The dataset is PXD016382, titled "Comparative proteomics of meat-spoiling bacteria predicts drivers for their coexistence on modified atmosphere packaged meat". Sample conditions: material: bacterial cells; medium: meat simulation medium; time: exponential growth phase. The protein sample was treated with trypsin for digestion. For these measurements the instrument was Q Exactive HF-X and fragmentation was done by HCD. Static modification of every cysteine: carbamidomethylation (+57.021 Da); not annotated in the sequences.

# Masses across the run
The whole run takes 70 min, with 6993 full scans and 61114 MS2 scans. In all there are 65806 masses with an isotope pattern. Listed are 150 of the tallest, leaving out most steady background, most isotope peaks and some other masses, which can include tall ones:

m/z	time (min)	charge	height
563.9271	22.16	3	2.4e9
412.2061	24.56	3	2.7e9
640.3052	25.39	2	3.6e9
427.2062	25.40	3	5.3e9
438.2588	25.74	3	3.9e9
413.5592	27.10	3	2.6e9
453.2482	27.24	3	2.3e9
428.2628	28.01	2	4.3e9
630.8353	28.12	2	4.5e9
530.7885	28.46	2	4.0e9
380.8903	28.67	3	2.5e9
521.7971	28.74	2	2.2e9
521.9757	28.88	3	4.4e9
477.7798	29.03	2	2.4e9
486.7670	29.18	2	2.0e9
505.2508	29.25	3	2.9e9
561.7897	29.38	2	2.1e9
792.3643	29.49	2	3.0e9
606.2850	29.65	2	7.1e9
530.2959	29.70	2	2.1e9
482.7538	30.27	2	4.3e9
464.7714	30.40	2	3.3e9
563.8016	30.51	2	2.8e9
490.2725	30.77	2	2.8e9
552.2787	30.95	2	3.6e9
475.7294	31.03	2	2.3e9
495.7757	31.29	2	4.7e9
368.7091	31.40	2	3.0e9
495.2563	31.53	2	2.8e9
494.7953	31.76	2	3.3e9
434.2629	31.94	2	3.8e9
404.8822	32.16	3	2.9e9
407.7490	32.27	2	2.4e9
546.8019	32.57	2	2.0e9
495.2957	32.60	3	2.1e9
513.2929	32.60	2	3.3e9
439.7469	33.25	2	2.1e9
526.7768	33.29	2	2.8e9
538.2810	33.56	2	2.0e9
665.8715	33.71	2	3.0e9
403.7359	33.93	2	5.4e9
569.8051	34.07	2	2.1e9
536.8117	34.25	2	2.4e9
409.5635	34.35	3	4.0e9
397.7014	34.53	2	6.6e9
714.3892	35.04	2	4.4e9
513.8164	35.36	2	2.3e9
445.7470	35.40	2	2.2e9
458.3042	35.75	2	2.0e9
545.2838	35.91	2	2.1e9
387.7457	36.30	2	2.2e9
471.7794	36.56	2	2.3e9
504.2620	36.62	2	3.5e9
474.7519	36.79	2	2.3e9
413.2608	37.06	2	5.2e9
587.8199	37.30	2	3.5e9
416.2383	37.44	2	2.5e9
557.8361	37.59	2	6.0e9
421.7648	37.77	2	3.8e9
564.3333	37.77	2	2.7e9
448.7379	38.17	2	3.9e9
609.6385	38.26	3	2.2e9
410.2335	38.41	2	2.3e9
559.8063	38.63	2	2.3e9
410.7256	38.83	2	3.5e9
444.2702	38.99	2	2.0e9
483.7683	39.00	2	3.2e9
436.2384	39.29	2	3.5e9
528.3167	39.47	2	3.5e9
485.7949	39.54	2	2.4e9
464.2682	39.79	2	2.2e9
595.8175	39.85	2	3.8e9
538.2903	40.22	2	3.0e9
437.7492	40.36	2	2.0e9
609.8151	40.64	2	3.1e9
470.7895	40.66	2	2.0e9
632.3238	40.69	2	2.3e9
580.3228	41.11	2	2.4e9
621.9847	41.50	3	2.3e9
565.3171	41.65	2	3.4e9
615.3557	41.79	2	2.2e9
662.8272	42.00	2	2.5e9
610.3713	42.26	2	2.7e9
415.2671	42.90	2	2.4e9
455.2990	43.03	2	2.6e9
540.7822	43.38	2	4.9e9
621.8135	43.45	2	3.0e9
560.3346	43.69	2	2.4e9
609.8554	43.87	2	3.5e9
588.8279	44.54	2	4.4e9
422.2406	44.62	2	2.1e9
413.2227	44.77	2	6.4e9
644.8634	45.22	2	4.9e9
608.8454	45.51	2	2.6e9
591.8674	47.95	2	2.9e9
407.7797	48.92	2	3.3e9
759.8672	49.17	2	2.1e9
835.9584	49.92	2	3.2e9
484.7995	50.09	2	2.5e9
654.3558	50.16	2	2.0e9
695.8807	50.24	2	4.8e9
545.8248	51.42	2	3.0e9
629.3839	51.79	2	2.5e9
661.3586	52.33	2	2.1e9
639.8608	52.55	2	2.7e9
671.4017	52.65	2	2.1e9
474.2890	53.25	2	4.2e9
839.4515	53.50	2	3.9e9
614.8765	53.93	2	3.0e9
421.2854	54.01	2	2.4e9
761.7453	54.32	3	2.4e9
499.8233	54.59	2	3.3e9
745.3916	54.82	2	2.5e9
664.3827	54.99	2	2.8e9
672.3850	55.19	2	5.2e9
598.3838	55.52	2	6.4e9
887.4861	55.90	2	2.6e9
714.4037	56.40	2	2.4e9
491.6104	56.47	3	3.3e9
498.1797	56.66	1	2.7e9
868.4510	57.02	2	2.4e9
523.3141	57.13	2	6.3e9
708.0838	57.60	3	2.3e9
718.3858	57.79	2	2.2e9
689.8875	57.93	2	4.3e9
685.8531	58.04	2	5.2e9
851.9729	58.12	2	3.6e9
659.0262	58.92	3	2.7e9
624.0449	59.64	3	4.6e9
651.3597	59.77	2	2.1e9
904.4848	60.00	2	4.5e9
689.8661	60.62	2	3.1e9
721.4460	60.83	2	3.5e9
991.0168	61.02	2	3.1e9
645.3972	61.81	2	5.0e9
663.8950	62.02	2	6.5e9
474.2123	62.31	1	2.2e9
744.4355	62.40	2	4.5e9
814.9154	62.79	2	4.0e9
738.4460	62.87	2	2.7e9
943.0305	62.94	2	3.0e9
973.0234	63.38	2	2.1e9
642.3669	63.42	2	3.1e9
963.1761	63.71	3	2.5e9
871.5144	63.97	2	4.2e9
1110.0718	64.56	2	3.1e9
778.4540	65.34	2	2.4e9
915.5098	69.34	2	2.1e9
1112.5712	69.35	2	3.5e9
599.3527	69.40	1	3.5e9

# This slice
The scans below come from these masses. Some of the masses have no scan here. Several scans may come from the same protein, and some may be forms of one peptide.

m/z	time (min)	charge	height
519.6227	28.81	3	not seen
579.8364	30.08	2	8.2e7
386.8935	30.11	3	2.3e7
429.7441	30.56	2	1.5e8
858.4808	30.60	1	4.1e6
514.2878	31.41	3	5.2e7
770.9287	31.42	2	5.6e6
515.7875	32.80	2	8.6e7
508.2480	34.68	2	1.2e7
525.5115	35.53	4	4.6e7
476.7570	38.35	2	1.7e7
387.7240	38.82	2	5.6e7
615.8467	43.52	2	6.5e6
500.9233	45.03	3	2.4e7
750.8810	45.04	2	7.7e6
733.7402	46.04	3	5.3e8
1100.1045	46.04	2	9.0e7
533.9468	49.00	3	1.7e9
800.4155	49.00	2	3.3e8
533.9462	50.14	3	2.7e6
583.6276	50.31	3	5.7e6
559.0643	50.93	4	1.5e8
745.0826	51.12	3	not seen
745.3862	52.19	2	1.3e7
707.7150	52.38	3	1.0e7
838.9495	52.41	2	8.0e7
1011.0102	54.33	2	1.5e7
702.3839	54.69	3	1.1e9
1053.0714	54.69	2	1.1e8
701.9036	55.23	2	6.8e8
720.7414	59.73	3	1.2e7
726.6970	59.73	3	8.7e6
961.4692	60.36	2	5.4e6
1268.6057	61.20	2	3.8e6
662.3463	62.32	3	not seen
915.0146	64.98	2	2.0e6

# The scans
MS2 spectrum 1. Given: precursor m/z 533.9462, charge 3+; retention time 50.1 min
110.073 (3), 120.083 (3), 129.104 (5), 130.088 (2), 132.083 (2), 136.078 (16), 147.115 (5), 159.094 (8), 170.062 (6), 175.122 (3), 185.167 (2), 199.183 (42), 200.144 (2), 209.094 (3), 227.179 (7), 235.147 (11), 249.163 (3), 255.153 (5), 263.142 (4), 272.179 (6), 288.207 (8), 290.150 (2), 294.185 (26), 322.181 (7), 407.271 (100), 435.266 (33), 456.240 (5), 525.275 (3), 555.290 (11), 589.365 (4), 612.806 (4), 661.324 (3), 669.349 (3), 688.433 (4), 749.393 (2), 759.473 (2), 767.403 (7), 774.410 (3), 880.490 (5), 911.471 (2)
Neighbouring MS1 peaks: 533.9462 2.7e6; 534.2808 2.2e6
Peptide call: VYIDPTHLELEDR
Confidence: 99%
Source protein: Small ribosomal subunit protein uS5 (rpsE, A0A2R7ZUI9)
Marked peaks: immonium H (110.073) | immonium Y (136.078) | y1 (175.122) | a2 (235.147) | b2 (263.142) | y2 (290.150) | y7++ (456.240) | y9++ (555.290) | y10++ (612.806) | y5 (661.324) | y11++ (669.349) | y6 (774.410) | y7 (911.471)

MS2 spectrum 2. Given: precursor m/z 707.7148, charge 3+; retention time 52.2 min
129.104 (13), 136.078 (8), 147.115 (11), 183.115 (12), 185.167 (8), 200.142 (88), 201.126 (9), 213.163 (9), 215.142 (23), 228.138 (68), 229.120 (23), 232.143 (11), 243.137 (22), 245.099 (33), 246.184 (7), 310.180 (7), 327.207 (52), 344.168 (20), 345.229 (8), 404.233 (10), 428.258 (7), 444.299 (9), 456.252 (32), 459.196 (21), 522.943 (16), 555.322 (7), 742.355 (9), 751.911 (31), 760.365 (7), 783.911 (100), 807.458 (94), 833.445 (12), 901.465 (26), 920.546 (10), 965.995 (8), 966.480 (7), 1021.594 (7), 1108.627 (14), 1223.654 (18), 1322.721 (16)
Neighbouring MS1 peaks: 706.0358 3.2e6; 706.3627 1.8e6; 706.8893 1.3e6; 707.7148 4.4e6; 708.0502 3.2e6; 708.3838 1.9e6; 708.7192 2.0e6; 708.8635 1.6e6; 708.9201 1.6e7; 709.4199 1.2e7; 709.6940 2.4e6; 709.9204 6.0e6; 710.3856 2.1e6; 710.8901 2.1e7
Peptide call: NLVEVPM(+15.99)VDSTIPHEVIGR
Confidence: 99%
Source protein: Small ribosomal subunit protein uS5 (rpsE, A0A2R7ZUI9)
Marked peaks: int. LV-CO (185.167) | a2 (200.142) | int. VE-CO (201.126) | int. LV (213.163) | int. TI (215.142) | b2 (228.138) | int. VE (229.120) | y2 (232.143) | int. PM(+15.99) (245.099) | b3-NH3 (310.180) | b3 (327.207) | int. VPM(+15.99) (344.168) | y3 (345.229) | y7++ (404.233) | a4 (428.258) | y4 (444.299) | b4 (456.252) | int. PM(+15.99)VD (459.196) | b5 (555.322) | y14-CH4SO++ (751.911) | y14++ (783.911) | y7 (807.458) | y15++ (833.445) | y8 (920.546) | y9 (1021.594) | y10 (1108.627) | y11 (1223.654) | y12 (1322.721)

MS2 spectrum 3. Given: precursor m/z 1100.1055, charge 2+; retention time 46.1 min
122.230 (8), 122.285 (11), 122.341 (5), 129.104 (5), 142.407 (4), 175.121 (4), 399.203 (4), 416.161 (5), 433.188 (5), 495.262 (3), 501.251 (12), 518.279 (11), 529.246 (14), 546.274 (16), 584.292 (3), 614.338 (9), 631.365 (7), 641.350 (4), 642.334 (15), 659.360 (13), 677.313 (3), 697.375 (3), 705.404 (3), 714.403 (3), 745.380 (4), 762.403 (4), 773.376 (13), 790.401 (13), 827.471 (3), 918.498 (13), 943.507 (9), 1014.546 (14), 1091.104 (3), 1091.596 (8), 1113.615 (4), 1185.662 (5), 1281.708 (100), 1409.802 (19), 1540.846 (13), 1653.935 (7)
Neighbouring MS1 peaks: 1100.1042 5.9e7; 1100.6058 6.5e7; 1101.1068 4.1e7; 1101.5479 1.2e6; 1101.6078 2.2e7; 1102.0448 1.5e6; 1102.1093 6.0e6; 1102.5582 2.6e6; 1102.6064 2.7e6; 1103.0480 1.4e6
Peptide call: FGGGNILMKPAVAGSGVSAGGPVR
Confidence: 90%
Source protein: Small ribosomal subunit protein uS5 (rpsE, A0A2R7ZUI9)
Marked peaks: y1 (175.121) | b5-NH3 (416.161) | b5 (433.188) | a6 (518.279) | b6-NH3 (529.246) | b6 (546.274) | a7 (631.365) | b7-NH3 (642.334) | b7 (659.360) | y16++ (705.404) | a8 (762.403) | b8-NH3 (773.376) | b8 (790.401) | y18++ (827.471) | b9 (918.498) | y11 (943.507) | y12 (1014.546) | p-H2O++ (1091.104) | p-NH3++ (1091.596) | y13 (1113.615) | b12 (1185.662) | y15 (1281.708) | y16 (1409.802) | y17 (1540.846) | y18 (1653.935)

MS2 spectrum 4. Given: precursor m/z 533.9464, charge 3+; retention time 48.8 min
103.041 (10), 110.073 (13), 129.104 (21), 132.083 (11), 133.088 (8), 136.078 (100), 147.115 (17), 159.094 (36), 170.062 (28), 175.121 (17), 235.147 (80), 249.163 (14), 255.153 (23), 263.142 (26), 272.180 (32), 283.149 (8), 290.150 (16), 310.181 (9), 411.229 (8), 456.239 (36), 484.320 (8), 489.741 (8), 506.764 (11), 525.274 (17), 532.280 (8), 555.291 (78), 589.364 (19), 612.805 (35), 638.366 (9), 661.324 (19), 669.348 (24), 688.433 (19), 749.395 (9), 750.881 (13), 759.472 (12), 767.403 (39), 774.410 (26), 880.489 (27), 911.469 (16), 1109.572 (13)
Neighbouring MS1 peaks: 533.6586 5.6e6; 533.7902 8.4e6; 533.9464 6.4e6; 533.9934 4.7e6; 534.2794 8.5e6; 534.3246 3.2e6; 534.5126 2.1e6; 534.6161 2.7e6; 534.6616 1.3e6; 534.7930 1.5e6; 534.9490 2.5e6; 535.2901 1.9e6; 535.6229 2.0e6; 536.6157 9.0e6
Same precursor as scan 1. Recurring here: scan 1's y2, y5, y6, y7, y7++, y9++, y10++ and y11++.
Peptide call: VYIDPTHLELEDR
Confidence: 99%
Source protein: Small ribosomal subunit protein uS5 (rpsE, A0A2R7ZUI9)
Marked peaks: immonium H (110.073) | immonium Y (136.078) | y1 (175.121) | a2 (235.147) | b2 (263.142) | y2 (290.150) | y7++ (456.239) | y8++ (506.764) | y4 (532.280) | y9++ (555.291) | y10++ (612.805) | y5 (661.324) | y11++ (669.348) | y12++ (750.881) | y6 (774.410) | y7 (911.469) | y9 (1109.572)
Another precursor seems to contribute: KLLEPGTTAVTELVK, 3+, precursor 533.66. Ions: y1 (147.115) | b4 (484.320) | y5 (589.364) | y6 (688.433) | y7 (759.472)

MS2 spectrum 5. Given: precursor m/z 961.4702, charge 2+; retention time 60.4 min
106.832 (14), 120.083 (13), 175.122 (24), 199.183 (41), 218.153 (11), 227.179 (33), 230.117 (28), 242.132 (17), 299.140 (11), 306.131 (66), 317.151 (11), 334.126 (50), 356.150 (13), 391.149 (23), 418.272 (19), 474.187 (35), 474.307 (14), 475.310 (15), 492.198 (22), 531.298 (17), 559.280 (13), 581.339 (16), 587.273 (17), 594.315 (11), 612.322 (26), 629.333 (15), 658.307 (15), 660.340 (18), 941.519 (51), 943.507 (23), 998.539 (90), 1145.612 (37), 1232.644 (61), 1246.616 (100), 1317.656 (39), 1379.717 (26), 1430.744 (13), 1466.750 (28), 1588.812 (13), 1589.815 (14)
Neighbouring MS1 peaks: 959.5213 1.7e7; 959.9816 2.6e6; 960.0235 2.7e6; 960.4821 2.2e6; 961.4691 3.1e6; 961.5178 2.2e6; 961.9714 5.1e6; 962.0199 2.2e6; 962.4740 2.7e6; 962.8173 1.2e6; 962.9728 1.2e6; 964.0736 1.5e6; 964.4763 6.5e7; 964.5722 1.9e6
Peptide call: M(+15.99)WGTLAPEEFYYSIAK
Confidence: 98%
Source protein: DNA-binding protein (CKN69_10545, A0A7Z8CXD5)
Marked peaks: immonium F (120.083) | y2 (218.153) | a2 (306.131) | b2 (334.126) | int. PEE (356.150) | b3 (391.149) | y4 (418.272) | b4-H2O (474.187) | b4 (492.198) | y5 (581.339) | b5-H2O (587.273) | b6-CH4SO (612.322) | b6-H2O (658.307) | y10 (1246.616) | y11 (1317.656) | y12 (1430.744) | y14 (1588.812) | y14 isotope (1589.815)
Another precursor seems to contribute: LLTQSFSFGPALENLER, 2+, precursor 961.52. Ions: y1 (175.122) | b2 (227.179) | y4 (531.298) | y5 (660.340) | y8 (941.519) | y9 (998.539) | y10 (1145.612) | y11 (1232.644) | y12 (1379.717) | y13 (1466.750)

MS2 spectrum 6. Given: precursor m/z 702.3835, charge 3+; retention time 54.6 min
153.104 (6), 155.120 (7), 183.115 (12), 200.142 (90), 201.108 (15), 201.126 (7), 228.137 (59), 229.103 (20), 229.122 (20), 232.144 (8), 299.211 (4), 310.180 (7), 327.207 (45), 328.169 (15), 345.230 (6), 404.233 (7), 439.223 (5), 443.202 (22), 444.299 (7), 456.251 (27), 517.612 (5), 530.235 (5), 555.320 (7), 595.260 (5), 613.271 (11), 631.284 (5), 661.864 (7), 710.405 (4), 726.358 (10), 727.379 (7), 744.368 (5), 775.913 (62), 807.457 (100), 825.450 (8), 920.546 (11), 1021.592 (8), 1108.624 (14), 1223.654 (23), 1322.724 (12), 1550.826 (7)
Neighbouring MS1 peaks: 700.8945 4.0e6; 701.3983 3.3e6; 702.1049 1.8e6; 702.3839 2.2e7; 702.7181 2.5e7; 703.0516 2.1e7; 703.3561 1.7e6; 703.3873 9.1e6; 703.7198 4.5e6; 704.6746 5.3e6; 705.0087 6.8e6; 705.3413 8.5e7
Compared with scan 2, this peptide measures about 15.99 Da lighter. Shared peaks include scan 2's y4, y7, y7++, y8, y9, y10, y11 and y12. Shifted by that mass, divided by the ion's charge: scan 2's y14++ to 775.913, y15++ to 825.450.
Peptide call: NLVEVPMVDSTIPHEVIGR
Confidence: 99%
Source protein: Small ribosomal subunit protein uS5 (rpsE, A0A2R7ZUI9)
Marked peaks: a2 (200.142) | int. PM-CO (201.108) | int. VE-CO (201.126) | b2 (228.137) | int. PM (229.103) | int. VE (229.122) | y2 (232.144) | a3 (299.211) | b3-NH3 (310.180) | b3 (327.207) | y3 (345.230) | y7++ (404.233) | b4-NH3 (439.223) | int. PMVD (443.202) | y4 (444.299) | b4 (456.251) | int. PMVDS (530.235) | b5 (555.320) | int. PMVDST (631.284) | y12++ (661.864) | y6 (710.405) | y14++ (775.913) | y7 (807.457) | y15++ (825.450) | y8 (920.546) | y9 (1021.592) | y10 (1108.624) | y11 (1223.654) | y12 (1322.724) | y14 (1550.826)

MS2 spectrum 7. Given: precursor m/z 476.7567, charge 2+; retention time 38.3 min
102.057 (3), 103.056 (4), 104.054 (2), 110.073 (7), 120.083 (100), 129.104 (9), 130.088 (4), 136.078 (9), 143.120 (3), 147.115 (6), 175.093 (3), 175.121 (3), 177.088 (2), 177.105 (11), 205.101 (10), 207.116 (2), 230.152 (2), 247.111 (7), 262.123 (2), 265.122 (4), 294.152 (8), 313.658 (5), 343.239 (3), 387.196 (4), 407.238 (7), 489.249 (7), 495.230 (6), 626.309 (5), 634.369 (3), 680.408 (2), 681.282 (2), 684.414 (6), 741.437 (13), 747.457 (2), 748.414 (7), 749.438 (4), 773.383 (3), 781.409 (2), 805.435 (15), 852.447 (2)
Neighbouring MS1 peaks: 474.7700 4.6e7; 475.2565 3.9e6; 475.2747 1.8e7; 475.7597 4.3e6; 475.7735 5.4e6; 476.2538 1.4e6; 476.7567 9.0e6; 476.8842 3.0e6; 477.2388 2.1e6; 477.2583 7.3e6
Peptide call: FGGGNILM(+15.99)K
Confidence: 99%
Source protein: Small ribosomal subunit protein uS5 (rpsE, A0A2R7ZUI9)
Marked peaks: immonium M (104.054) | immonium F (120.083) | y1-H2O (129.104) | y1-NH3 (130.088) | y1 (147.115) | a2 (177.105) | b2 (205.101) | y2-CH4SO (230.152) | b3 (262.123) | y2 (294.152) | y3-CH4SO (343.239) | y3 (407.238) | y5 (634.369) | y7-CH4SO (684.414) | y8-CH4SO (741.437) | y7 (748.414) | y8 (805.435)

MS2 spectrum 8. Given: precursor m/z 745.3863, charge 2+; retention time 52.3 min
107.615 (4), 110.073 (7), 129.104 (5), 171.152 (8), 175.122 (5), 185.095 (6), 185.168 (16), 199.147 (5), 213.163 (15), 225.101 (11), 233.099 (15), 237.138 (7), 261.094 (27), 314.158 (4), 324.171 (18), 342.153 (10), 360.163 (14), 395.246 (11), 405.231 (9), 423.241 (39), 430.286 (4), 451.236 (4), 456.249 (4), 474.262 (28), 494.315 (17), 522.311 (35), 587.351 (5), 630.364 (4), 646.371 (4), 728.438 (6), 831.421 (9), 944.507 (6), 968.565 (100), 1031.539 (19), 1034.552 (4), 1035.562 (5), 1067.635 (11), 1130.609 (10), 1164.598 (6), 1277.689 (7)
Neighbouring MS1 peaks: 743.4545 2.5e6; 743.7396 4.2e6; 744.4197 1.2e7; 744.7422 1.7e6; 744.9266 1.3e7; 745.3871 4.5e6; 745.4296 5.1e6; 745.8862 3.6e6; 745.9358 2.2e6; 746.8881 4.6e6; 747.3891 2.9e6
Peptide call: EMVVSLDELPTEK
Confidence: 99%
Source protein: DNA-binding protein (CKN69_10545, A0A7Z8CXD5)
Marked peaks: y1-H2O (129.104) | a2 (233.099) | b2 (261.094) | b3-H2O (342.153) | b3 (360.163) | y4-H2O (456.249) | y4 (474.262) | y5 (587.351) | y7 (831.421) | y8 (944.507) | y9 (1031.539) | y10 (1130.609)

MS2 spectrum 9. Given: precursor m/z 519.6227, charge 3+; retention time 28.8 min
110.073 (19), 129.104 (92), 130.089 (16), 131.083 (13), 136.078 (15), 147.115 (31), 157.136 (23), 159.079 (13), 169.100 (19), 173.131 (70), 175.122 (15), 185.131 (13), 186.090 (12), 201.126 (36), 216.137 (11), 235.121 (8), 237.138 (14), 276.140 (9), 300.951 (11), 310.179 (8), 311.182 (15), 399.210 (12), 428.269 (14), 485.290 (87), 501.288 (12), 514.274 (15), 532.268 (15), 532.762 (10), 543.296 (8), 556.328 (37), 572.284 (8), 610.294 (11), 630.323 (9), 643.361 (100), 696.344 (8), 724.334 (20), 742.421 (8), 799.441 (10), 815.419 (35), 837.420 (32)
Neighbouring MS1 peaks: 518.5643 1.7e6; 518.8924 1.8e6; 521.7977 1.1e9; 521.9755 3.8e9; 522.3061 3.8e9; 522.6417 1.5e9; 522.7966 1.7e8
Peptide call: M(+15.99)KPAVAGSGVSAGGPVR
Confidence: 98%
Source protein: Small ribosomal subunit protein uS5 (rpsE, A0A2R7ZUI9)
Marked peaks: y1 (175.122) | int. AGG (186.090) | b2 (276.140) | b9-H2O++ (399.210) | y4 (428.269) | y5 (485.290) | b5 (543.296) | y6 (556.328) | y7 (643.361) | y8 (742.421) | y9 (799.441) | b9 (815.419)

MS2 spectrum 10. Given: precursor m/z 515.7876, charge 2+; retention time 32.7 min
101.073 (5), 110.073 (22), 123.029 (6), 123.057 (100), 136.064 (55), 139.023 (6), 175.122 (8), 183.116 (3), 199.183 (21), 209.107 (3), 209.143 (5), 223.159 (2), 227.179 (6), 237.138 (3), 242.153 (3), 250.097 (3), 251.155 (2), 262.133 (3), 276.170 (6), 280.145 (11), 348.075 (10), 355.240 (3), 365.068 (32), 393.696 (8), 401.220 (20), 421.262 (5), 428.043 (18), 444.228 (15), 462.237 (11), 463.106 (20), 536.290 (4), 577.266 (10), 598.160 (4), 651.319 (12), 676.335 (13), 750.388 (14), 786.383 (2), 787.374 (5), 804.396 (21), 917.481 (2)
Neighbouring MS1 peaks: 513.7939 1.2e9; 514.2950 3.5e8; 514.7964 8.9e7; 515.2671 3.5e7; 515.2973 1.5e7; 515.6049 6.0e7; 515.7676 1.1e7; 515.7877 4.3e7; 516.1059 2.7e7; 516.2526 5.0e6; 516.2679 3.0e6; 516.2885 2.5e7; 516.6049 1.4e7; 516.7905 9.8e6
Peptide call: IIQVDGETR
Confidence: 99%
Source protein: DNA-binding protein (CKN69_10545, A0A7Z8CXD5)
Marked peaks: immonium Q (101.073) | y1 (175.122) | a2 (199.183) | b2 (227.179) | y2 (276.170) | b3 (355.240) | y7-H2O++ (393.696) | y4-H2O (444.228) | y4 (462.237) | y5 (577.266) | y6 (676.335) | y7-H2O (786.383) | y7-NH3 (787.374) | y7 (804.396) | y8 (917.481)

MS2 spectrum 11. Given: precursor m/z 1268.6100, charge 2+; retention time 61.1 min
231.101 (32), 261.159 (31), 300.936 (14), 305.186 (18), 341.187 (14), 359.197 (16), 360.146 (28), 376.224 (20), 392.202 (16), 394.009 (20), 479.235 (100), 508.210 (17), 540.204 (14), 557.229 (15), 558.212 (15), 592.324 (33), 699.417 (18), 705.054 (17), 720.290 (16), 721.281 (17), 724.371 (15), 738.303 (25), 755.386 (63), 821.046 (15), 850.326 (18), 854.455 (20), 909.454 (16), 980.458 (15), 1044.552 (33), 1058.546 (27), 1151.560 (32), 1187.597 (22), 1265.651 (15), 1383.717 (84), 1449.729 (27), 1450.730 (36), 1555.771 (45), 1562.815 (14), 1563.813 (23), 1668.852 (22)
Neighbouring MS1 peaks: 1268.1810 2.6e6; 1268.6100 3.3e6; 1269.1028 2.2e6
Peptide call: TEETNYELGDPVEGFVYISMNK isolated at M+1
Confidence: 99%
Source protein: DNA-binding protein (CKN69_10545, A0A7Z8CXD5)
Marked peaks: b2 (231.101) | y2 (261.159) | b3 (360.146) | y3 (392.202) | y4 (479.235) | int. ETNY (508.210) | b5-H2O (557.229) | b5-NH3 (558.212) | y5 (592.324) | b6-H2O (720.290) | b6-NH3 (721.281) | b6 (738.303) | y6 (755.386) | b7-NH3 (850.326) | y7 (854.455) | y9 (1058.546) | y10 (1187.597) | y12 (1383.717) | y14 (1555.771) | y15 (1668.852)

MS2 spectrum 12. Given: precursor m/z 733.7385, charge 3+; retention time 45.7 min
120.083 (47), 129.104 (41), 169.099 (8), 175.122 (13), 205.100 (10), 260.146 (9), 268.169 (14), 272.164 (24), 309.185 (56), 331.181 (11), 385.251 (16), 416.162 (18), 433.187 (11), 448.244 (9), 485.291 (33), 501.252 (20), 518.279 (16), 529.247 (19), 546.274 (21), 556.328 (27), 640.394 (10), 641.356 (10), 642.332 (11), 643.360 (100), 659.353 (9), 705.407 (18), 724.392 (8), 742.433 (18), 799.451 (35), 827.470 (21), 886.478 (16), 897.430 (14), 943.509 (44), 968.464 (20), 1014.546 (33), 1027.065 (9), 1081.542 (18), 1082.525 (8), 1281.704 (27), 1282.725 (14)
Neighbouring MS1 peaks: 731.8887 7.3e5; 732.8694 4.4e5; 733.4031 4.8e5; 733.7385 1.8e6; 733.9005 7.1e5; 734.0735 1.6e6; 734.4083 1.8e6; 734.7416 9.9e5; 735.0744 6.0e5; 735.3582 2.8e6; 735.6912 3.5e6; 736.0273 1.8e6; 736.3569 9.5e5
The same neutral mass as scan 3, in a different charge state and at about the same time. Shared peaks include that scan's b6, b7, y1, y11, y12, y15, y16++ and y18++.
Peptide call: FGGGNILMKPAVAGSGVSAGGPVR
Confidence: 99%
Source protein: Small ribosomal subunit protein uS5 (rpsE, A0A2R7ZUI9)
Marked peaks: immonium F (120.083) | int. PA (169.099) | y1 (175.122) | b2 (205.100) | int. MK (260.146) | int. PAV (268.169) | b5-NH3 (416.162) | b5 (433.187) | y5 (485.291) | a6 (518.279) | b6-NH3 (529.247) | b6 (546.274) | y6 (556.328) | y15++ (641.356) | b7-NH3 (642.332) | y7 (643.360) | b7 (659.353) | y16++ (705.407) | y8 (742.433) | y9 (799.451) | y18++ (827.470) | y10 (886.478) | y11 (943.509) | y12 (1014.546) | y15 (1281.704)

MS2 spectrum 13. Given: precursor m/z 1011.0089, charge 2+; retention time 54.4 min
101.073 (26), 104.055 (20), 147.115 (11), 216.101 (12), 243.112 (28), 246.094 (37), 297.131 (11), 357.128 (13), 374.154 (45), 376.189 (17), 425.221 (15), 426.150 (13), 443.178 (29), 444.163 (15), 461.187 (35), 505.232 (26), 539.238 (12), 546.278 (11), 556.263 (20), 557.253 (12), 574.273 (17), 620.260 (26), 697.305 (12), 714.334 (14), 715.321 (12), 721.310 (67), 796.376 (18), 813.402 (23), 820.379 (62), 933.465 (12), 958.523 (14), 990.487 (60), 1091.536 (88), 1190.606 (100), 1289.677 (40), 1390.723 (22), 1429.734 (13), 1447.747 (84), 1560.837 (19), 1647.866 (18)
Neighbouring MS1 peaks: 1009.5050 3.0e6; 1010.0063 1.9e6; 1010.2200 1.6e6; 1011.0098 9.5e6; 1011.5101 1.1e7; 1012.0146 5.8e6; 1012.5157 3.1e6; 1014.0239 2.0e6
Peptide call: MNQSLGTVVTGIVTDENDK
Confidence: 99%
Source protein: DNA-binding protein (CKN69_10545, A0A7Z8CXD5)
Marked peaks: immonium Q (101.073) | immonium M (104.055) | y1 (147.115) | int. QS (216.101) | int. NQ (243.112) | b2 (246.094) | b3-NH3 (357.128) | b3 (374.154) | y3 (376.189) | b4-H2O (443.178) | b4-NH3 (444.163) | b4 (461.187) | y4 (505.232) | a5 (546.278) | b5-H2O (556.263) | b5 (574.273) | y5 (620.260) | b7-H2O (714.334) | b7-NH3 (715.321) | y6 (721.310) | b8-H2O (813.402) | y7 (820.379) | y8 (933.465) | y9 (990.487) | y10 (1091.536) | y11 (1190.606) | y12 (1289.677) | y13 (1390.723) | y14-H2O (1429.734) | y14 (1447.747) | y15 (1560.837) | y16 (1647.866)

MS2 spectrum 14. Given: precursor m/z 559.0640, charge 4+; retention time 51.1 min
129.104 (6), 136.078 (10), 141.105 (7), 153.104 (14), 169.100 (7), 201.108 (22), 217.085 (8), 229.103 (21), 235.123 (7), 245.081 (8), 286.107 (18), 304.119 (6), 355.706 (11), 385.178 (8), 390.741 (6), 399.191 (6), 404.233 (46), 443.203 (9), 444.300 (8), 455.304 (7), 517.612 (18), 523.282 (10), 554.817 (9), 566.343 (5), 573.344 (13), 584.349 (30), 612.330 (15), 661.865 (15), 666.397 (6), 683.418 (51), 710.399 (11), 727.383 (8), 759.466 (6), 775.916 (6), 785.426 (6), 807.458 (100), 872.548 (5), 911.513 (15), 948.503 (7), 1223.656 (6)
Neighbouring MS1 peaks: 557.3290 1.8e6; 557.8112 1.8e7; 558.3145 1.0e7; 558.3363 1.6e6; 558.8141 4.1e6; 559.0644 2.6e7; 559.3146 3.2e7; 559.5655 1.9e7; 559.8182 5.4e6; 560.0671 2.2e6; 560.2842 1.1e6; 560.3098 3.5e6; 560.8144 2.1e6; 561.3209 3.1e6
Compared with scan 6, the neutral mass is about 128.10 Da heavier. The peaks in common include scan 6's y4, y6, y7, y7++, y11, y12++ and y14++. Shifted by that mass: scan 6's b3 to 455.304 (b4 here), b4 to 584.349 (b5 here), b5 to 683.418 (b6 here).
Peptide call: KNLVEVPMVDSTIPHEVIGR
Confidence: 99%
Source protein: Small ribosomal subunit protein uS5 (rpsE, A0A2R7ZUI9)
Marked peaks: int. PM-CO (201.108) | int. PM (229.103) | int. PH (235.123) | int. DST-H2O (286.107) | int. DST (304.119) | y6++ (355.706) | b7++ (390.741) | y7++ (404.233) | int. PMVD (443.203) | y4 (444.300) | b4 (455.304) | y14+++ (517.612) | y10++ (554.817) | b5-H2O (566.343) | y5 (573.344) | b5 (584.349) | y11++ (612.330) | y12++ (661.865) | b6-NH3 (666.397) | b6 (683.418) | y6 (710.399) | y13++ (727.383) | y14++ (775.916) | y7 (807.458) | b8 (911.513) | y11 (1223.656)

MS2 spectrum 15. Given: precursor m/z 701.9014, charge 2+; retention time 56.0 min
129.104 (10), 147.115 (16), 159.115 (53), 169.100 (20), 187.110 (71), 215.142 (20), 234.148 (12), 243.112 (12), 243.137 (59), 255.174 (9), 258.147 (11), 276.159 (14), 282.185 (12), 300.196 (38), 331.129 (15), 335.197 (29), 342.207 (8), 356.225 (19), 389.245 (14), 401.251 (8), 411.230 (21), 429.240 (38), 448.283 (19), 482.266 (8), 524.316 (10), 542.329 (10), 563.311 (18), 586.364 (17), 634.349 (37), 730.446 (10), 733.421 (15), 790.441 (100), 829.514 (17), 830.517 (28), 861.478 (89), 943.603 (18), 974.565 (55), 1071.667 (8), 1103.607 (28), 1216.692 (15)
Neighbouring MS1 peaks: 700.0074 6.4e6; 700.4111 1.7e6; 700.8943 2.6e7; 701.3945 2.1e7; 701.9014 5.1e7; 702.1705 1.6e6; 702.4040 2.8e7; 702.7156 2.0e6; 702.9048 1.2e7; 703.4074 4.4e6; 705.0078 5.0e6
Peptide call: SVLELAGVADITSK
Confidence: 99%
Source protein: Small ribosomal subunit protein uS5 (rpsE, A0A2R7ZUI9)
Marked peaks: y1-H2O (129.104) | y1 (147.115) | a2 (159.115) | b2-H2O (169.100) | b2 (187.110) | int. IT (215.142) | y2 (234.148) | int. LE (243.137) | b3-H2O (282.185) | b3 (300.196) | y3 (335.197) | int. VLE (342.207) | int. LEL (356.225) | b4-H2O (411.230) | b4 (429.240) | y4 (448.283) | b5-H2O (524.316) | b5 (542.329) | y5 (563.311) | y6 (634.349) | y7 (733.421) | y8 (790.441) | y9 (861.478) | y10 (974.565) | y11 (1103.607) | y12 (1216.692)

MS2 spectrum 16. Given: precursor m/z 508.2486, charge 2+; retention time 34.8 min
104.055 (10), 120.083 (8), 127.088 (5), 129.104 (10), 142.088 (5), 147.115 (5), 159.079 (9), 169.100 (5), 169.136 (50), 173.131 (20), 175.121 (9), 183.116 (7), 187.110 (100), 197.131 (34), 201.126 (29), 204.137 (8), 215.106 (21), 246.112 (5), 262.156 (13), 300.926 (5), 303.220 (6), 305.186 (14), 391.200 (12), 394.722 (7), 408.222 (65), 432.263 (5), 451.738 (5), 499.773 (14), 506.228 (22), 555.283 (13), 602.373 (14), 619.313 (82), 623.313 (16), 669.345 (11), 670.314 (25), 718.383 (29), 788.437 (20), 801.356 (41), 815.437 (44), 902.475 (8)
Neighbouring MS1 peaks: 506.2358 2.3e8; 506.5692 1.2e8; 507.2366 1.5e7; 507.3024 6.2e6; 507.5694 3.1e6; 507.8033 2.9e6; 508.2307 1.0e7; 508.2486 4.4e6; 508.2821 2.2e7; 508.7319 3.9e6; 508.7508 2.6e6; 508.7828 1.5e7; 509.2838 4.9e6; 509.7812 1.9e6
Peptide call: TGSFPYTDK
Confidence: 90%
Source protein: DNA-binding protein (CKN69_10545, A0A7Z8CXD5)
Marked peaks: immonium F (120.083) | y1 (147.115) | b2 (159.079) | b3 (246.112) | y5 (623.313)

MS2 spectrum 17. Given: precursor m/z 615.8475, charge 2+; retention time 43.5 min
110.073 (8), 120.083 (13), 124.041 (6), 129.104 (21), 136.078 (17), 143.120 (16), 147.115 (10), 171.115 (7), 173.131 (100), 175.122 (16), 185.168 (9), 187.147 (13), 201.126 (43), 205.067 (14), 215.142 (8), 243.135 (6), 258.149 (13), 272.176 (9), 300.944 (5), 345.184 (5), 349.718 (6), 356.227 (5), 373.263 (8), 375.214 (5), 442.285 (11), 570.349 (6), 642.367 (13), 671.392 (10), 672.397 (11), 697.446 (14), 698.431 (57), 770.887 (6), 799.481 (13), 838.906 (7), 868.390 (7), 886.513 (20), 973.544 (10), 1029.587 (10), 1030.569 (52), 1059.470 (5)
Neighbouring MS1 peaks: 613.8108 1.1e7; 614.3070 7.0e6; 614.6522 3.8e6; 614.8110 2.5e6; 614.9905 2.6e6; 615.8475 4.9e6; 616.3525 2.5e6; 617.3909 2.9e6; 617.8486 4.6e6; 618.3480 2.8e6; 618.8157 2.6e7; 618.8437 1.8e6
Peptide call: SLGSSTPIN(+0.98)VVR
Confidence: 95%
Source protein: Small ribosomal subunit protein uS5 (rpsE, A0A2R7ZUI9)
Marked peaks: int. LG-CO (143.120) | int. LG (171.115) | a2 (173.131) | y1 (175.122) | b2 (201.126) | b3 (258.149) | b4 (345.184) | y6++ (349.718) | y3 (373.263) | y6 (698.431) | y7 (799.481) | y8 (886.513) | y9 (973.544) | y10 (1030.569)

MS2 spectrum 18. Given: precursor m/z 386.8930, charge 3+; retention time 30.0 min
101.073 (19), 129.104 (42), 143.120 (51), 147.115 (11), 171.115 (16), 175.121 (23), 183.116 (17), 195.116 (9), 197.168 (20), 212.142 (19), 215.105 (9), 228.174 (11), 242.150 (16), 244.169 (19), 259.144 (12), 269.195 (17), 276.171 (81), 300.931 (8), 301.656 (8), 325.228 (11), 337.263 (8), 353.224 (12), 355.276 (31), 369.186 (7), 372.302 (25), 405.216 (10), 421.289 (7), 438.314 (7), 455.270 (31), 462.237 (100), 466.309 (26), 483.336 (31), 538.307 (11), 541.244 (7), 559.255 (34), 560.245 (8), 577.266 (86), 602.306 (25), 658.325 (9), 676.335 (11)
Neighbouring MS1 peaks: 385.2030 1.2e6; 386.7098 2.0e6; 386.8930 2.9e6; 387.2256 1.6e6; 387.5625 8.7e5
Against scan 10, this peptide measures about 128.10 Da heavier. Shared peaks include scan 10's y1, y2, y4, y5 and y6. Moved by the same mass: that scan's b2 to 355.276 (b3 here), b3 to 483.336 (b4 here).
Peptide call: KIIQVDGETR
Confidence: 99%
Source protein: DNA-binding protein (CKN69_10545, A0A7Z8CXD5)
Marked peaks: immonium Q (101.073) | y1 (175.121) | int. VD (215.105) | y2-NH3 (259.144) | y2 (276.171) | b3-H2O (337.263) | b3 (355.276) | y3 (405.216) | y4 (462.237) | b4-NH3 (466.309) | b4 (483.336) | y5-H2O (559.255) | y5-NH3 (560.245) | y5 (577.266) | y6-H2O (658.325) | y6 (676.335)

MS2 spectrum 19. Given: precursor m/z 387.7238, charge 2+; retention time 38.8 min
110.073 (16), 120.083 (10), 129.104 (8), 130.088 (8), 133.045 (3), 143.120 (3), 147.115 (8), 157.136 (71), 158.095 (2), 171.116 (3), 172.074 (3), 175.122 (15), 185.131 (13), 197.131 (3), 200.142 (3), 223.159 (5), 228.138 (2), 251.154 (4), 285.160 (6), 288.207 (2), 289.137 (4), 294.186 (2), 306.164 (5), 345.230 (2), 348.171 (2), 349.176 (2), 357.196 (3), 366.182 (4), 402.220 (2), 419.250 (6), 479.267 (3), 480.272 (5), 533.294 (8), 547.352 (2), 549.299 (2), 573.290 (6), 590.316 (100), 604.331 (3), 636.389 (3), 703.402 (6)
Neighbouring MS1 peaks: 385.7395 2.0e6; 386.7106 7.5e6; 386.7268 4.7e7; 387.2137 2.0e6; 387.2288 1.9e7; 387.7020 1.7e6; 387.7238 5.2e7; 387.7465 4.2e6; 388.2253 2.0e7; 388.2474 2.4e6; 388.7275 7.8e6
Peptide call: ALGNLMR
Confidence: 99%
Source protein: DNA-binding protein (CKN69_10545, A0A7Z8CXD5)
Marked peaks: int. LG-CO (143.120) | a2 (157.136) | y1-NH3 (158.095) | int. LG (171.116) | int. GN (172.074) | y1 (175.122) | b2 (185.131) | int. NL-CO (200.142) | int. NL (228.138) | int. LGN (285.160) | y2-NH3 (289.137) | y2 (306.164) | y3-NH3 (402.220) | y3 (419.250) | y4 (533.294) | y5-NH3 (573.290) | y5 (590.316) | y6 (703.402)

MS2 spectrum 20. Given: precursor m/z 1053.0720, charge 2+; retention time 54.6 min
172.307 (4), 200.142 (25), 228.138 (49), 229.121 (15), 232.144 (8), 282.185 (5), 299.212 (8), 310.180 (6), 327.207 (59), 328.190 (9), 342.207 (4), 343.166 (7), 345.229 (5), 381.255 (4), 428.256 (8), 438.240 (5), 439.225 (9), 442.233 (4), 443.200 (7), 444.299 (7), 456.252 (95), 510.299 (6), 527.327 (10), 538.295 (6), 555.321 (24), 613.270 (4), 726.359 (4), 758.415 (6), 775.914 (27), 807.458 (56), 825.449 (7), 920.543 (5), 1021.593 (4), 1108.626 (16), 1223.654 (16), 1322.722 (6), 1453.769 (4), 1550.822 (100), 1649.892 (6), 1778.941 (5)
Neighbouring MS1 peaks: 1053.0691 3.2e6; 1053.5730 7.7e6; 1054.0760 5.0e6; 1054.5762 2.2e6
The same neutral mass as scan 6, in a different charge state and at about the same time. Recurring here: that scan's y8, y9, y10, y11, y12, y14, y14++ and y15++.
Peptide call: NLVEVPMVDSTIPHEVIGR
Confidence: 99%
Source protein: Small ribosomal subunit protein uS5 (rpsE, A0A2R7ZUI9)
Marked peaks: a2 (200.142) | b2 (228.138) | int. VE (229.121) | y2 (232.144) | a3 (299.212) | b3-NH3 (310.180) | b3 (327.207) | int. VEV (328.190) | int. LVE (342.207) | y3 (345.229) | a4 (428.256) | b4-H2O (438.240) | b4-NH3 (439.225) | int. PMVD (443.200) | y4 (444.299) | b4 (456.252) | a5 (527.327) | b5-NH3 (538.295) | b5 (555.321) | y14++ (775.914) | y7 (807.458) | y15++ (825.449) | y8 (920.543) | y9 (1021.593) | y10 (1108.626) | y11 (1223.654) | y12 (1322.722) | y13 (1453.769) | y14 (1550.822) | y15 (1649.892) | y16 (1778.941)

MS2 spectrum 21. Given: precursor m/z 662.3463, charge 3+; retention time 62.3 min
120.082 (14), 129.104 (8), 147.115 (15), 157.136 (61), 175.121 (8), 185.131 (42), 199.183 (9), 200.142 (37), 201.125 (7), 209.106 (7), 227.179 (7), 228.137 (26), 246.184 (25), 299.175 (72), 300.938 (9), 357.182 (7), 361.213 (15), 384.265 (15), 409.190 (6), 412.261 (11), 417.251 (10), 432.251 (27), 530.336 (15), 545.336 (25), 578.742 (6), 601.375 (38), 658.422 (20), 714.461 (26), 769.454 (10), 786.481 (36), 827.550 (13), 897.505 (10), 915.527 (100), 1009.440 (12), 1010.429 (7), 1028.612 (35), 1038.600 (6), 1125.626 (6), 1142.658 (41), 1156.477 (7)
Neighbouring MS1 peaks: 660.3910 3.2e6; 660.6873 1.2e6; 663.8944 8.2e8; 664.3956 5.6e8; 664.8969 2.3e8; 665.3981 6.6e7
Peptide call: AHEAIEDDAGM(+15.99)LLAILER isolated at M+2
Confidence: 99%
Source protein: DNA-binding protein (CKN69_10545, A0A7Z8CXD5)
Marked peaks: y1 (175.121) | b2 (209.106) | b4 (409.190) | y3 (417.251) | y4 (530.336) | b11++ (578.742) | y5 (601.375) | y6 (714.461) | y7 (827.550) | b10 (1009.440) | b11 (1156.477)

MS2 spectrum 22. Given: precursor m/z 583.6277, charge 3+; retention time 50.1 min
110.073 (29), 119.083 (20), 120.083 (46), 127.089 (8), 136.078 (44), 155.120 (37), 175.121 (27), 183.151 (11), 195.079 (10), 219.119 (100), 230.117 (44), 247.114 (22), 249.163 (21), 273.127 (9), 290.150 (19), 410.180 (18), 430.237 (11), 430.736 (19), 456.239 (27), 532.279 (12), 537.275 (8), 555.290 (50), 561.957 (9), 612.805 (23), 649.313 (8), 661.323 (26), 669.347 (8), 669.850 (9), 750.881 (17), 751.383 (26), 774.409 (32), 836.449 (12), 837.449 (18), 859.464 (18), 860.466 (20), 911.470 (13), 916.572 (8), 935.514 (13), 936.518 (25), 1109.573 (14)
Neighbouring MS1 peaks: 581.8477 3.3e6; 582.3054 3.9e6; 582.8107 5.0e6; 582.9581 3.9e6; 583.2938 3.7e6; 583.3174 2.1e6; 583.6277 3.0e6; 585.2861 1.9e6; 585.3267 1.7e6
Peptide call: M(+15.99)VYIDPTHLELEDR isolated at M+2
Confidence: 99%
Source protein: Small ribosomal subunit protein uS5 (rpsE, A0A2R7ZUI9)
Marked peaks: immonium H (110.073) | immonium Y (136.078) | y1 (175.121) | a2 (219.119) | b2 (247.114) | y2 (290.150) | b3 (410.180) | y7++ (456.239) | y4 (532.279) | y9++ (555.290) | y10++ (612.805) | y5 (661.323) | y11++ (669.347) | y11++ isotope (669.850) | y12++ (750.881) | y12++ isotope (751.383) | y6 (774.409) | y7 (911.470) | y9 (1109.573)

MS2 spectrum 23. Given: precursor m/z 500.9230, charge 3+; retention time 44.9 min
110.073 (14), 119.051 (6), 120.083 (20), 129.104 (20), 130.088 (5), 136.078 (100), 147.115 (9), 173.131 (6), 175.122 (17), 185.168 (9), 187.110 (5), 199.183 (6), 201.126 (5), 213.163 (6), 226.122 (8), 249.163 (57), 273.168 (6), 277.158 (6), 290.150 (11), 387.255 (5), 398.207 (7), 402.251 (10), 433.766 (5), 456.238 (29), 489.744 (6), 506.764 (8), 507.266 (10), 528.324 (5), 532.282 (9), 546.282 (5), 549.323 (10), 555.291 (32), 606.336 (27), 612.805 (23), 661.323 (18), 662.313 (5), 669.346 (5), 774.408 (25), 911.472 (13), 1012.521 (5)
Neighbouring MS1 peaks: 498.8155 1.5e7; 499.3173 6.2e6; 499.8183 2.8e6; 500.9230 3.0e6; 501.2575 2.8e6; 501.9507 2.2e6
Compared with scan 1, the neutral mass is about 99.07 Da lighter. Recurring here: scan 1's y2, y5, y6, y7, y7++, y9++, y10++ and y11++.
Peptide call: YIDPTHLELEDR
Confidence: 99%
Source protein: Small ribosomal subunit protein uS5 (rpsE, A0A2R7ZUI9)
Marked peaks: immonium H (110.073) | immonium Y (136.078) | y1 (175.122) | a2 (249.163) | b2 (277.158) | y2 (290.150) | y7++ (456.238) | y8++ (506.764) | y8++ isotope (507.266) | y4 (532.282) | y9-H2O++ (546.282) | y9++ (555.291) | y10++ (612.805) | y5 (661.323) | y11++ (669.346) | y6 (774.408) | y7 (911.472) | y8 (1012.521)

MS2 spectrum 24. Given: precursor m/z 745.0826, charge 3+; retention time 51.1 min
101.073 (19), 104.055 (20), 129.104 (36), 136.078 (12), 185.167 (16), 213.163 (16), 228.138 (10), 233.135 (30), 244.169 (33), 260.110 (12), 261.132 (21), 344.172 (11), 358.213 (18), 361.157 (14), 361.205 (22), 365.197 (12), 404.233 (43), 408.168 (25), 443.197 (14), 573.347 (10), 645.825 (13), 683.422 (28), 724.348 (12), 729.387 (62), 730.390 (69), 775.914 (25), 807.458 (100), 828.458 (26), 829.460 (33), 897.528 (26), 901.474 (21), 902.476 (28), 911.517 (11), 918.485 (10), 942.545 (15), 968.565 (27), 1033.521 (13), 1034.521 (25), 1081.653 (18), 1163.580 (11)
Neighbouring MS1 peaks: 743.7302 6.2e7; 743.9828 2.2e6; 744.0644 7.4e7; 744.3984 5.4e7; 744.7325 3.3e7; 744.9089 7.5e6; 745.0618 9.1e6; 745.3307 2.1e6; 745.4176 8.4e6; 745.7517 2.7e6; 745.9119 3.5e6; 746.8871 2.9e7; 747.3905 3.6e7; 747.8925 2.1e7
Same neutral mass as scan 14, at another charge and at about the same time. Shared peaks include scan 14's b6, b8, y5, y7, y7++ and y14++.
Peptide call: KNLVEVPMVDSTIPHEVIGR
Confidence: 60%
Source protein: Small ribosomal subunit protein uS5 (rpsE, A0A2R7ZUI9), if the peptide is right
Marked peaks: immonium M (104.055) | y7++ (404.233) | y5 (573.347) | b6 (683.422) | y14++ (775.914) | y7 (807.458) | b8 (911.517)

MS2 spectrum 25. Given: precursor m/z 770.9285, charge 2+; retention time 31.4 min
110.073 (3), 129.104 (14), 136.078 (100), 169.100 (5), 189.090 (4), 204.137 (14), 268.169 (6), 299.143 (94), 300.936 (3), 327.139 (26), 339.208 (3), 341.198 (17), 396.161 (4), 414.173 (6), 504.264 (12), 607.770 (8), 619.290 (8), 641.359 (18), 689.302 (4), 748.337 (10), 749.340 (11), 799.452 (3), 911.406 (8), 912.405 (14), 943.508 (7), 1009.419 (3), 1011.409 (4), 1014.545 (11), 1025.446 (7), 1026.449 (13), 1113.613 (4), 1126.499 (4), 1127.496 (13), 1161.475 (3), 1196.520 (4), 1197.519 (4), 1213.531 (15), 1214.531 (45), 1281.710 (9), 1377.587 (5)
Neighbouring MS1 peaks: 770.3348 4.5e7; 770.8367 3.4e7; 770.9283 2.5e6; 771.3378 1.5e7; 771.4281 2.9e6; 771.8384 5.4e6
Against scan 12, the neutral mass is about 658.35 Da lighter. The peaks in common include that scan's y9, y11, y12, y15 and y15++.
Peptide call: MKPAVAGSGVSAGGPVR
Confidence: 90%
Source protein: Small ribosomal subunit protein uS5 (rpsE, A0A2R7ZUI9)
Marked peaks: y15++ (641.359) | y9 (799.452) | y11 (943.508) | y12 (1014.545) | y13 (1113.613) | y15 (1281.710)

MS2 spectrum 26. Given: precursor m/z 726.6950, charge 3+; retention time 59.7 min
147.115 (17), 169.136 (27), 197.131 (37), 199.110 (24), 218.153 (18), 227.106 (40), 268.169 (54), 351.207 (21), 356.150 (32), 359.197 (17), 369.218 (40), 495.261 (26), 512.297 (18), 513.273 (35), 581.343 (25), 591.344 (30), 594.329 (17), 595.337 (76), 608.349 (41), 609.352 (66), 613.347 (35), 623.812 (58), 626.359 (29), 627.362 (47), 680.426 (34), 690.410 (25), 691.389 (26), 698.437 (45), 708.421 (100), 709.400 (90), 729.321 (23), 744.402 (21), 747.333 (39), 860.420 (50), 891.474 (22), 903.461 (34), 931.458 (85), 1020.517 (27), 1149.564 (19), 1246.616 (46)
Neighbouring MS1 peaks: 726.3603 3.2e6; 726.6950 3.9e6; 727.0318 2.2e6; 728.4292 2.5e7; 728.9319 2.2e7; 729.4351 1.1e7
Peptide call: DRMWGTLAPEEFYYSIAK isolated at M+1
Confidence: 99%
Source protein: DNA-binding protein (CKN69_10545, A0A7Z8CXD5)
Marked peaks: y1 (147.115) | y2 (218.153) | int. PEE (356.150) | y5 (581.343) | y10++ (623.812) | b6-H2O (729.321) | y6 (744.402) | b6 (747.333) | b7 (860.420) | y7 (891.474) | a8 (903.461) | b8 (931.458) | y8 (1020.517) | y9 (1149.564) | y10 (1246.616)

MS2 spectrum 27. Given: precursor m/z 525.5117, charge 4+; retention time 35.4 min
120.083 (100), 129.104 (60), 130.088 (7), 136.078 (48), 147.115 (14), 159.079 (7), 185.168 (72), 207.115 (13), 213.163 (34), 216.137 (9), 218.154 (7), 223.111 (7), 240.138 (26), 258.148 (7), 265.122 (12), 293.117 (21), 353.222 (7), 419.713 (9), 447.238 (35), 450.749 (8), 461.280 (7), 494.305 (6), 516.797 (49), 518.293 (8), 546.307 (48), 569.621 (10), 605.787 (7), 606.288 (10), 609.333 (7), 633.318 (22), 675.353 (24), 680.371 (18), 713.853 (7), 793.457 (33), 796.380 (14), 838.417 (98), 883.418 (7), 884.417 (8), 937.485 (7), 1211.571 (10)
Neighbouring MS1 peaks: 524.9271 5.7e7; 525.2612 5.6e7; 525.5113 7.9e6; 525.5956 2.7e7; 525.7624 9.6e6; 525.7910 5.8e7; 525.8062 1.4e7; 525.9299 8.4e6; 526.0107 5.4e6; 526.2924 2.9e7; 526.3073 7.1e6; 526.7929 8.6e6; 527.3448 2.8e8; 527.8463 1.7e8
Peptide call: TGSFPYTDKSDPEEIKER
Confidence: 60%
Source protein: DNA-binding protein (CKN69_10545, A0A7Z8CXD5), if the peptide is right
Marked peaks: immonium F (120.083) | immonium Y (136.078) | b2 (159.079) | y7++ (450.749) | y14+++ (569.621) | y13-H2O++ (796.380)

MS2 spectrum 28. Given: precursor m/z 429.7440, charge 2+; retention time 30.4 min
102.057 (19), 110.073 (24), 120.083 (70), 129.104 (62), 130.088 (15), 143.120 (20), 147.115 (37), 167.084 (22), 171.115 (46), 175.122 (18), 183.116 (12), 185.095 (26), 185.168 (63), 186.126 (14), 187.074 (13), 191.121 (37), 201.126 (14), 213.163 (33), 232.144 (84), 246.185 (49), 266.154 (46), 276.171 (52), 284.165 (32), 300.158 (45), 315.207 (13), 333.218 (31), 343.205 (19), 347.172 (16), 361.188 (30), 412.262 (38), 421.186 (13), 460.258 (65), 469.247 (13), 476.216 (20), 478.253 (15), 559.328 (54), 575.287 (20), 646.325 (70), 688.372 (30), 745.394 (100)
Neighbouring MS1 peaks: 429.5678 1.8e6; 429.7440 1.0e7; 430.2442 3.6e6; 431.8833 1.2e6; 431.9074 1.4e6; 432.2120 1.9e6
Peptide call: LGEVVEGR
Confidence: 99%
Source protein: DNA-binding protein (CKN69_10545, A0A7Z8CXD5)
Marked peaks: immonium E (102.057) | a2 (143.120) | b2 (171.115) | y1 (175.122) | y2 (232.144) | b3 (300.158) | y3 (361.188) | y4 (460.258) | y5 (559.328) | y6 (688.372) | y7 (745.394)

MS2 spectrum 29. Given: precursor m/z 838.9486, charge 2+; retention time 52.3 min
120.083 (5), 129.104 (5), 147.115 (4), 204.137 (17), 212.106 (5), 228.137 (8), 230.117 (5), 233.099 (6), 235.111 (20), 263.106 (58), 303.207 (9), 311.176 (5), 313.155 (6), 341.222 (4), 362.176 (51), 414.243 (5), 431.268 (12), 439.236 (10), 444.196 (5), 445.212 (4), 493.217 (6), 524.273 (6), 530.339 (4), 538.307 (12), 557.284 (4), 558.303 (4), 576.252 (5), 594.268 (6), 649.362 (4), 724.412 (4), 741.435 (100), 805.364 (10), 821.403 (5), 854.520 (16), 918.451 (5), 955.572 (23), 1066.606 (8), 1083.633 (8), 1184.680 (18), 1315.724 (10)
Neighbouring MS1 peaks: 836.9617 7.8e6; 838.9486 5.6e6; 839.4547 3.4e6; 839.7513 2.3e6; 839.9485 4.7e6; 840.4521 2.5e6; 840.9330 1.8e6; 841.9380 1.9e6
Peptide call: DFVMTQTIPNVQVGK
Confidence: 99%
Source protein: DNA-binding protein (CKN69_10545, A0A7Z8CXD5)
Marked peaks: immonium F (120.083) | y1-H2O (129.104) | y1 (147.115) | y2 (204.137) | int. PN (212.106) | int. VQ (228.137) | int. TQ (230.117) | int. MT (233.099) | a2 (235.111) | b2 (263.106) | y3 (303.207) | int. PNV (311.176) | b3 (362.176) | y4-NH3 (414.243) | y4 (431.268) | int. PNVQ (439.236) | b4 (493.217) | y5 (530.339) | int. PNVQV (538.307) | b5-H2O (576.252) | b5 (594.268) | y12-H2O++ (649.362) | y7-NH3 (724.412) | y7 (741.435) | b7-H2O (805.364) | y8 (854.520) | b8-H2O (918.451) | y9 (955.572) | y10-NH3 (1066.606) | y10 (1083.633) | y11 (1184.680) | y12 (1315.724)

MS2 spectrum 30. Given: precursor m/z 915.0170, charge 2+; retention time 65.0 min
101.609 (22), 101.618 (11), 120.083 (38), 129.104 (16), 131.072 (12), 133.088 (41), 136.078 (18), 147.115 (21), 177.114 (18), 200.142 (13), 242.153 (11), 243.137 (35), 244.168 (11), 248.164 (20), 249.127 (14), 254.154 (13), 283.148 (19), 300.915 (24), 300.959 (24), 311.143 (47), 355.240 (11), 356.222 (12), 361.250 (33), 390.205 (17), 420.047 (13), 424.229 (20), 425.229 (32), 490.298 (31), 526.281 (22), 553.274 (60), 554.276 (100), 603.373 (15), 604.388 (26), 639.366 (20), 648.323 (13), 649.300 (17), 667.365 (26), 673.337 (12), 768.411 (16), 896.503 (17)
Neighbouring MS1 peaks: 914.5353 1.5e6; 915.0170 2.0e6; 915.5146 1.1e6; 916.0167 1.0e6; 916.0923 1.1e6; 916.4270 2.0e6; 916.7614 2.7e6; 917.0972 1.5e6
Peptide call: unknown

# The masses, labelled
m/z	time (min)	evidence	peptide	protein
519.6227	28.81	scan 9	M(+15.99)KPAVAGSGVSAGGPVR	rpsE
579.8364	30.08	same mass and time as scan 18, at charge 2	KIIQVDGETR	DNA-binding protein (A0A7Z8CXD5)
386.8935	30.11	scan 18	KIIQVDGETR	DNA-binding protein (A0A7Z8CXD5)
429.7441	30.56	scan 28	LGEVVEGR	DNA-binding protein (A0A7Z8CXD5)
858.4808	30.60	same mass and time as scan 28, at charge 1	LGEVVEGR	DNA-binding protein (A0A7Z8CXD5)
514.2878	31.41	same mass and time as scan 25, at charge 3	MKPAVAGSGVSAGGPVR	rpsE
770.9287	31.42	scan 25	MKPAVAGSGVSAGGPVR	rpsE
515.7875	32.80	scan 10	IIQVDGETR	DNA-binding protein (A0A7Z8CXD5)
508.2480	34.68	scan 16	TGSFPYTDK	DNA-binding protein (A0A7Z8CXD5)
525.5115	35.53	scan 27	TGSFPYTDKSDPEEIKER (uncertain)	DNA-binding protein (A0A7Z8CXD5), if the peptide is right
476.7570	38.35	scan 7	FGGGNILM(+15.99)K	rpsE
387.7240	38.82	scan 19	ALGNLMR	DNA-binding protein (A0A7Z8CXD5)
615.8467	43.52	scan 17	SLGSSTPIN(+0.98)VVR	rpsE
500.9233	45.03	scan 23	YIDPTHLELEDR	rpsE
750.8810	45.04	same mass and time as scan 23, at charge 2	YIDPTHLELEDR	rpsE
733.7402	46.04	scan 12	FGGGNILMKPAVAGSGVSAGGPVR	rpsE
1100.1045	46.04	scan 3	FGGGNILMKPAVAGSGVSAGGPVR	rpsE
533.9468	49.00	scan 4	VYIDPTHLELEDR	rpsE
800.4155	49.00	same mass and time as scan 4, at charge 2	VYIDPTHLELEDR	rpsE
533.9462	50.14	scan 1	VYIDPTHLELEDR	rpsE
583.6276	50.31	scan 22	M(+15.99)VYIDPTHLELEDR isolated at M+2	rpsE
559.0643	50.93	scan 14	KNLVEVPMVDSTIPHEVIGR	rpsE
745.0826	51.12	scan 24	KNLVEVPMVDSTIPHEVIGR (uncertain)	rpsE, if the peptide is right
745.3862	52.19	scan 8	EMVVSLDELPTEK	DNA-binding protein (A0A7Z8CXD5)
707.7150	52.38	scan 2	NLVEVPM(+15.99)VDSTIPHEVIGR	rpsE
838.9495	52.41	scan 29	DFVMTQTIPNVQVGK	DNA-binding protein (A0A7Z8CXD5)
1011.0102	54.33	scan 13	MNQSLGTVVTGIVTDENDK	DNA-binding protein (A0A7Z8CXD5)
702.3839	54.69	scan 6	NLVEVPMVDSTIPHEVIGR	rpsE
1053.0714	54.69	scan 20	NLVEVPMVDSTIPHEVIGR	rpsE
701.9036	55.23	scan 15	SVLELAGVADITSK	rpsE
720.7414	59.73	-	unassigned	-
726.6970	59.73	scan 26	DRMWGTLAPEEFYYSIAK isolated at M+1	DNA-binding protein (A0A7Z8CXD5)
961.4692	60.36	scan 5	M(+15.99)WGTLAPEEFYYSIAK	DNA-binding protein (A0A7Z8CXD5)
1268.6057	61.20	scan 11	TEETNYELGDPVEGFVYISMNK isolated at M+1	DNA-binding protein (A0A7Z8CXD5)
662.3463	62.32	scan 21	AHEAIEDDAGM(+15.99)LLAILER isolated at M+2	DNA-binding protein (A0A7Z8CXD5)
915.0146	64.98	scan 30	unassigned	-

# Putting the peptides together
- Scans 1, 2, 3, 4, 6, 7, 9, 12, 14, 15, 17, 20, 22, 23 and 25: 10 peptides of Small ribosomal subunit protein uS5 (rpsE, A0A2R7ZUI9). These scans cover residues 1-14 and 69-138 of its 166 residues. Scan 24 may belong here too.
- Scans 5, 8, 10, 11, 13, 16, 18, 19, 21, 26, 28 and 29: 12 peptides of DNA-binding protein (CKN69_10545, A0A7Z8CXD5). These scans cover residues 1-19, 35-71, 96-108, 128-145, 193-200, 218-235, 238-246, 266-272 and 275-284 of its 295 residues. Scan 27 may belong here too.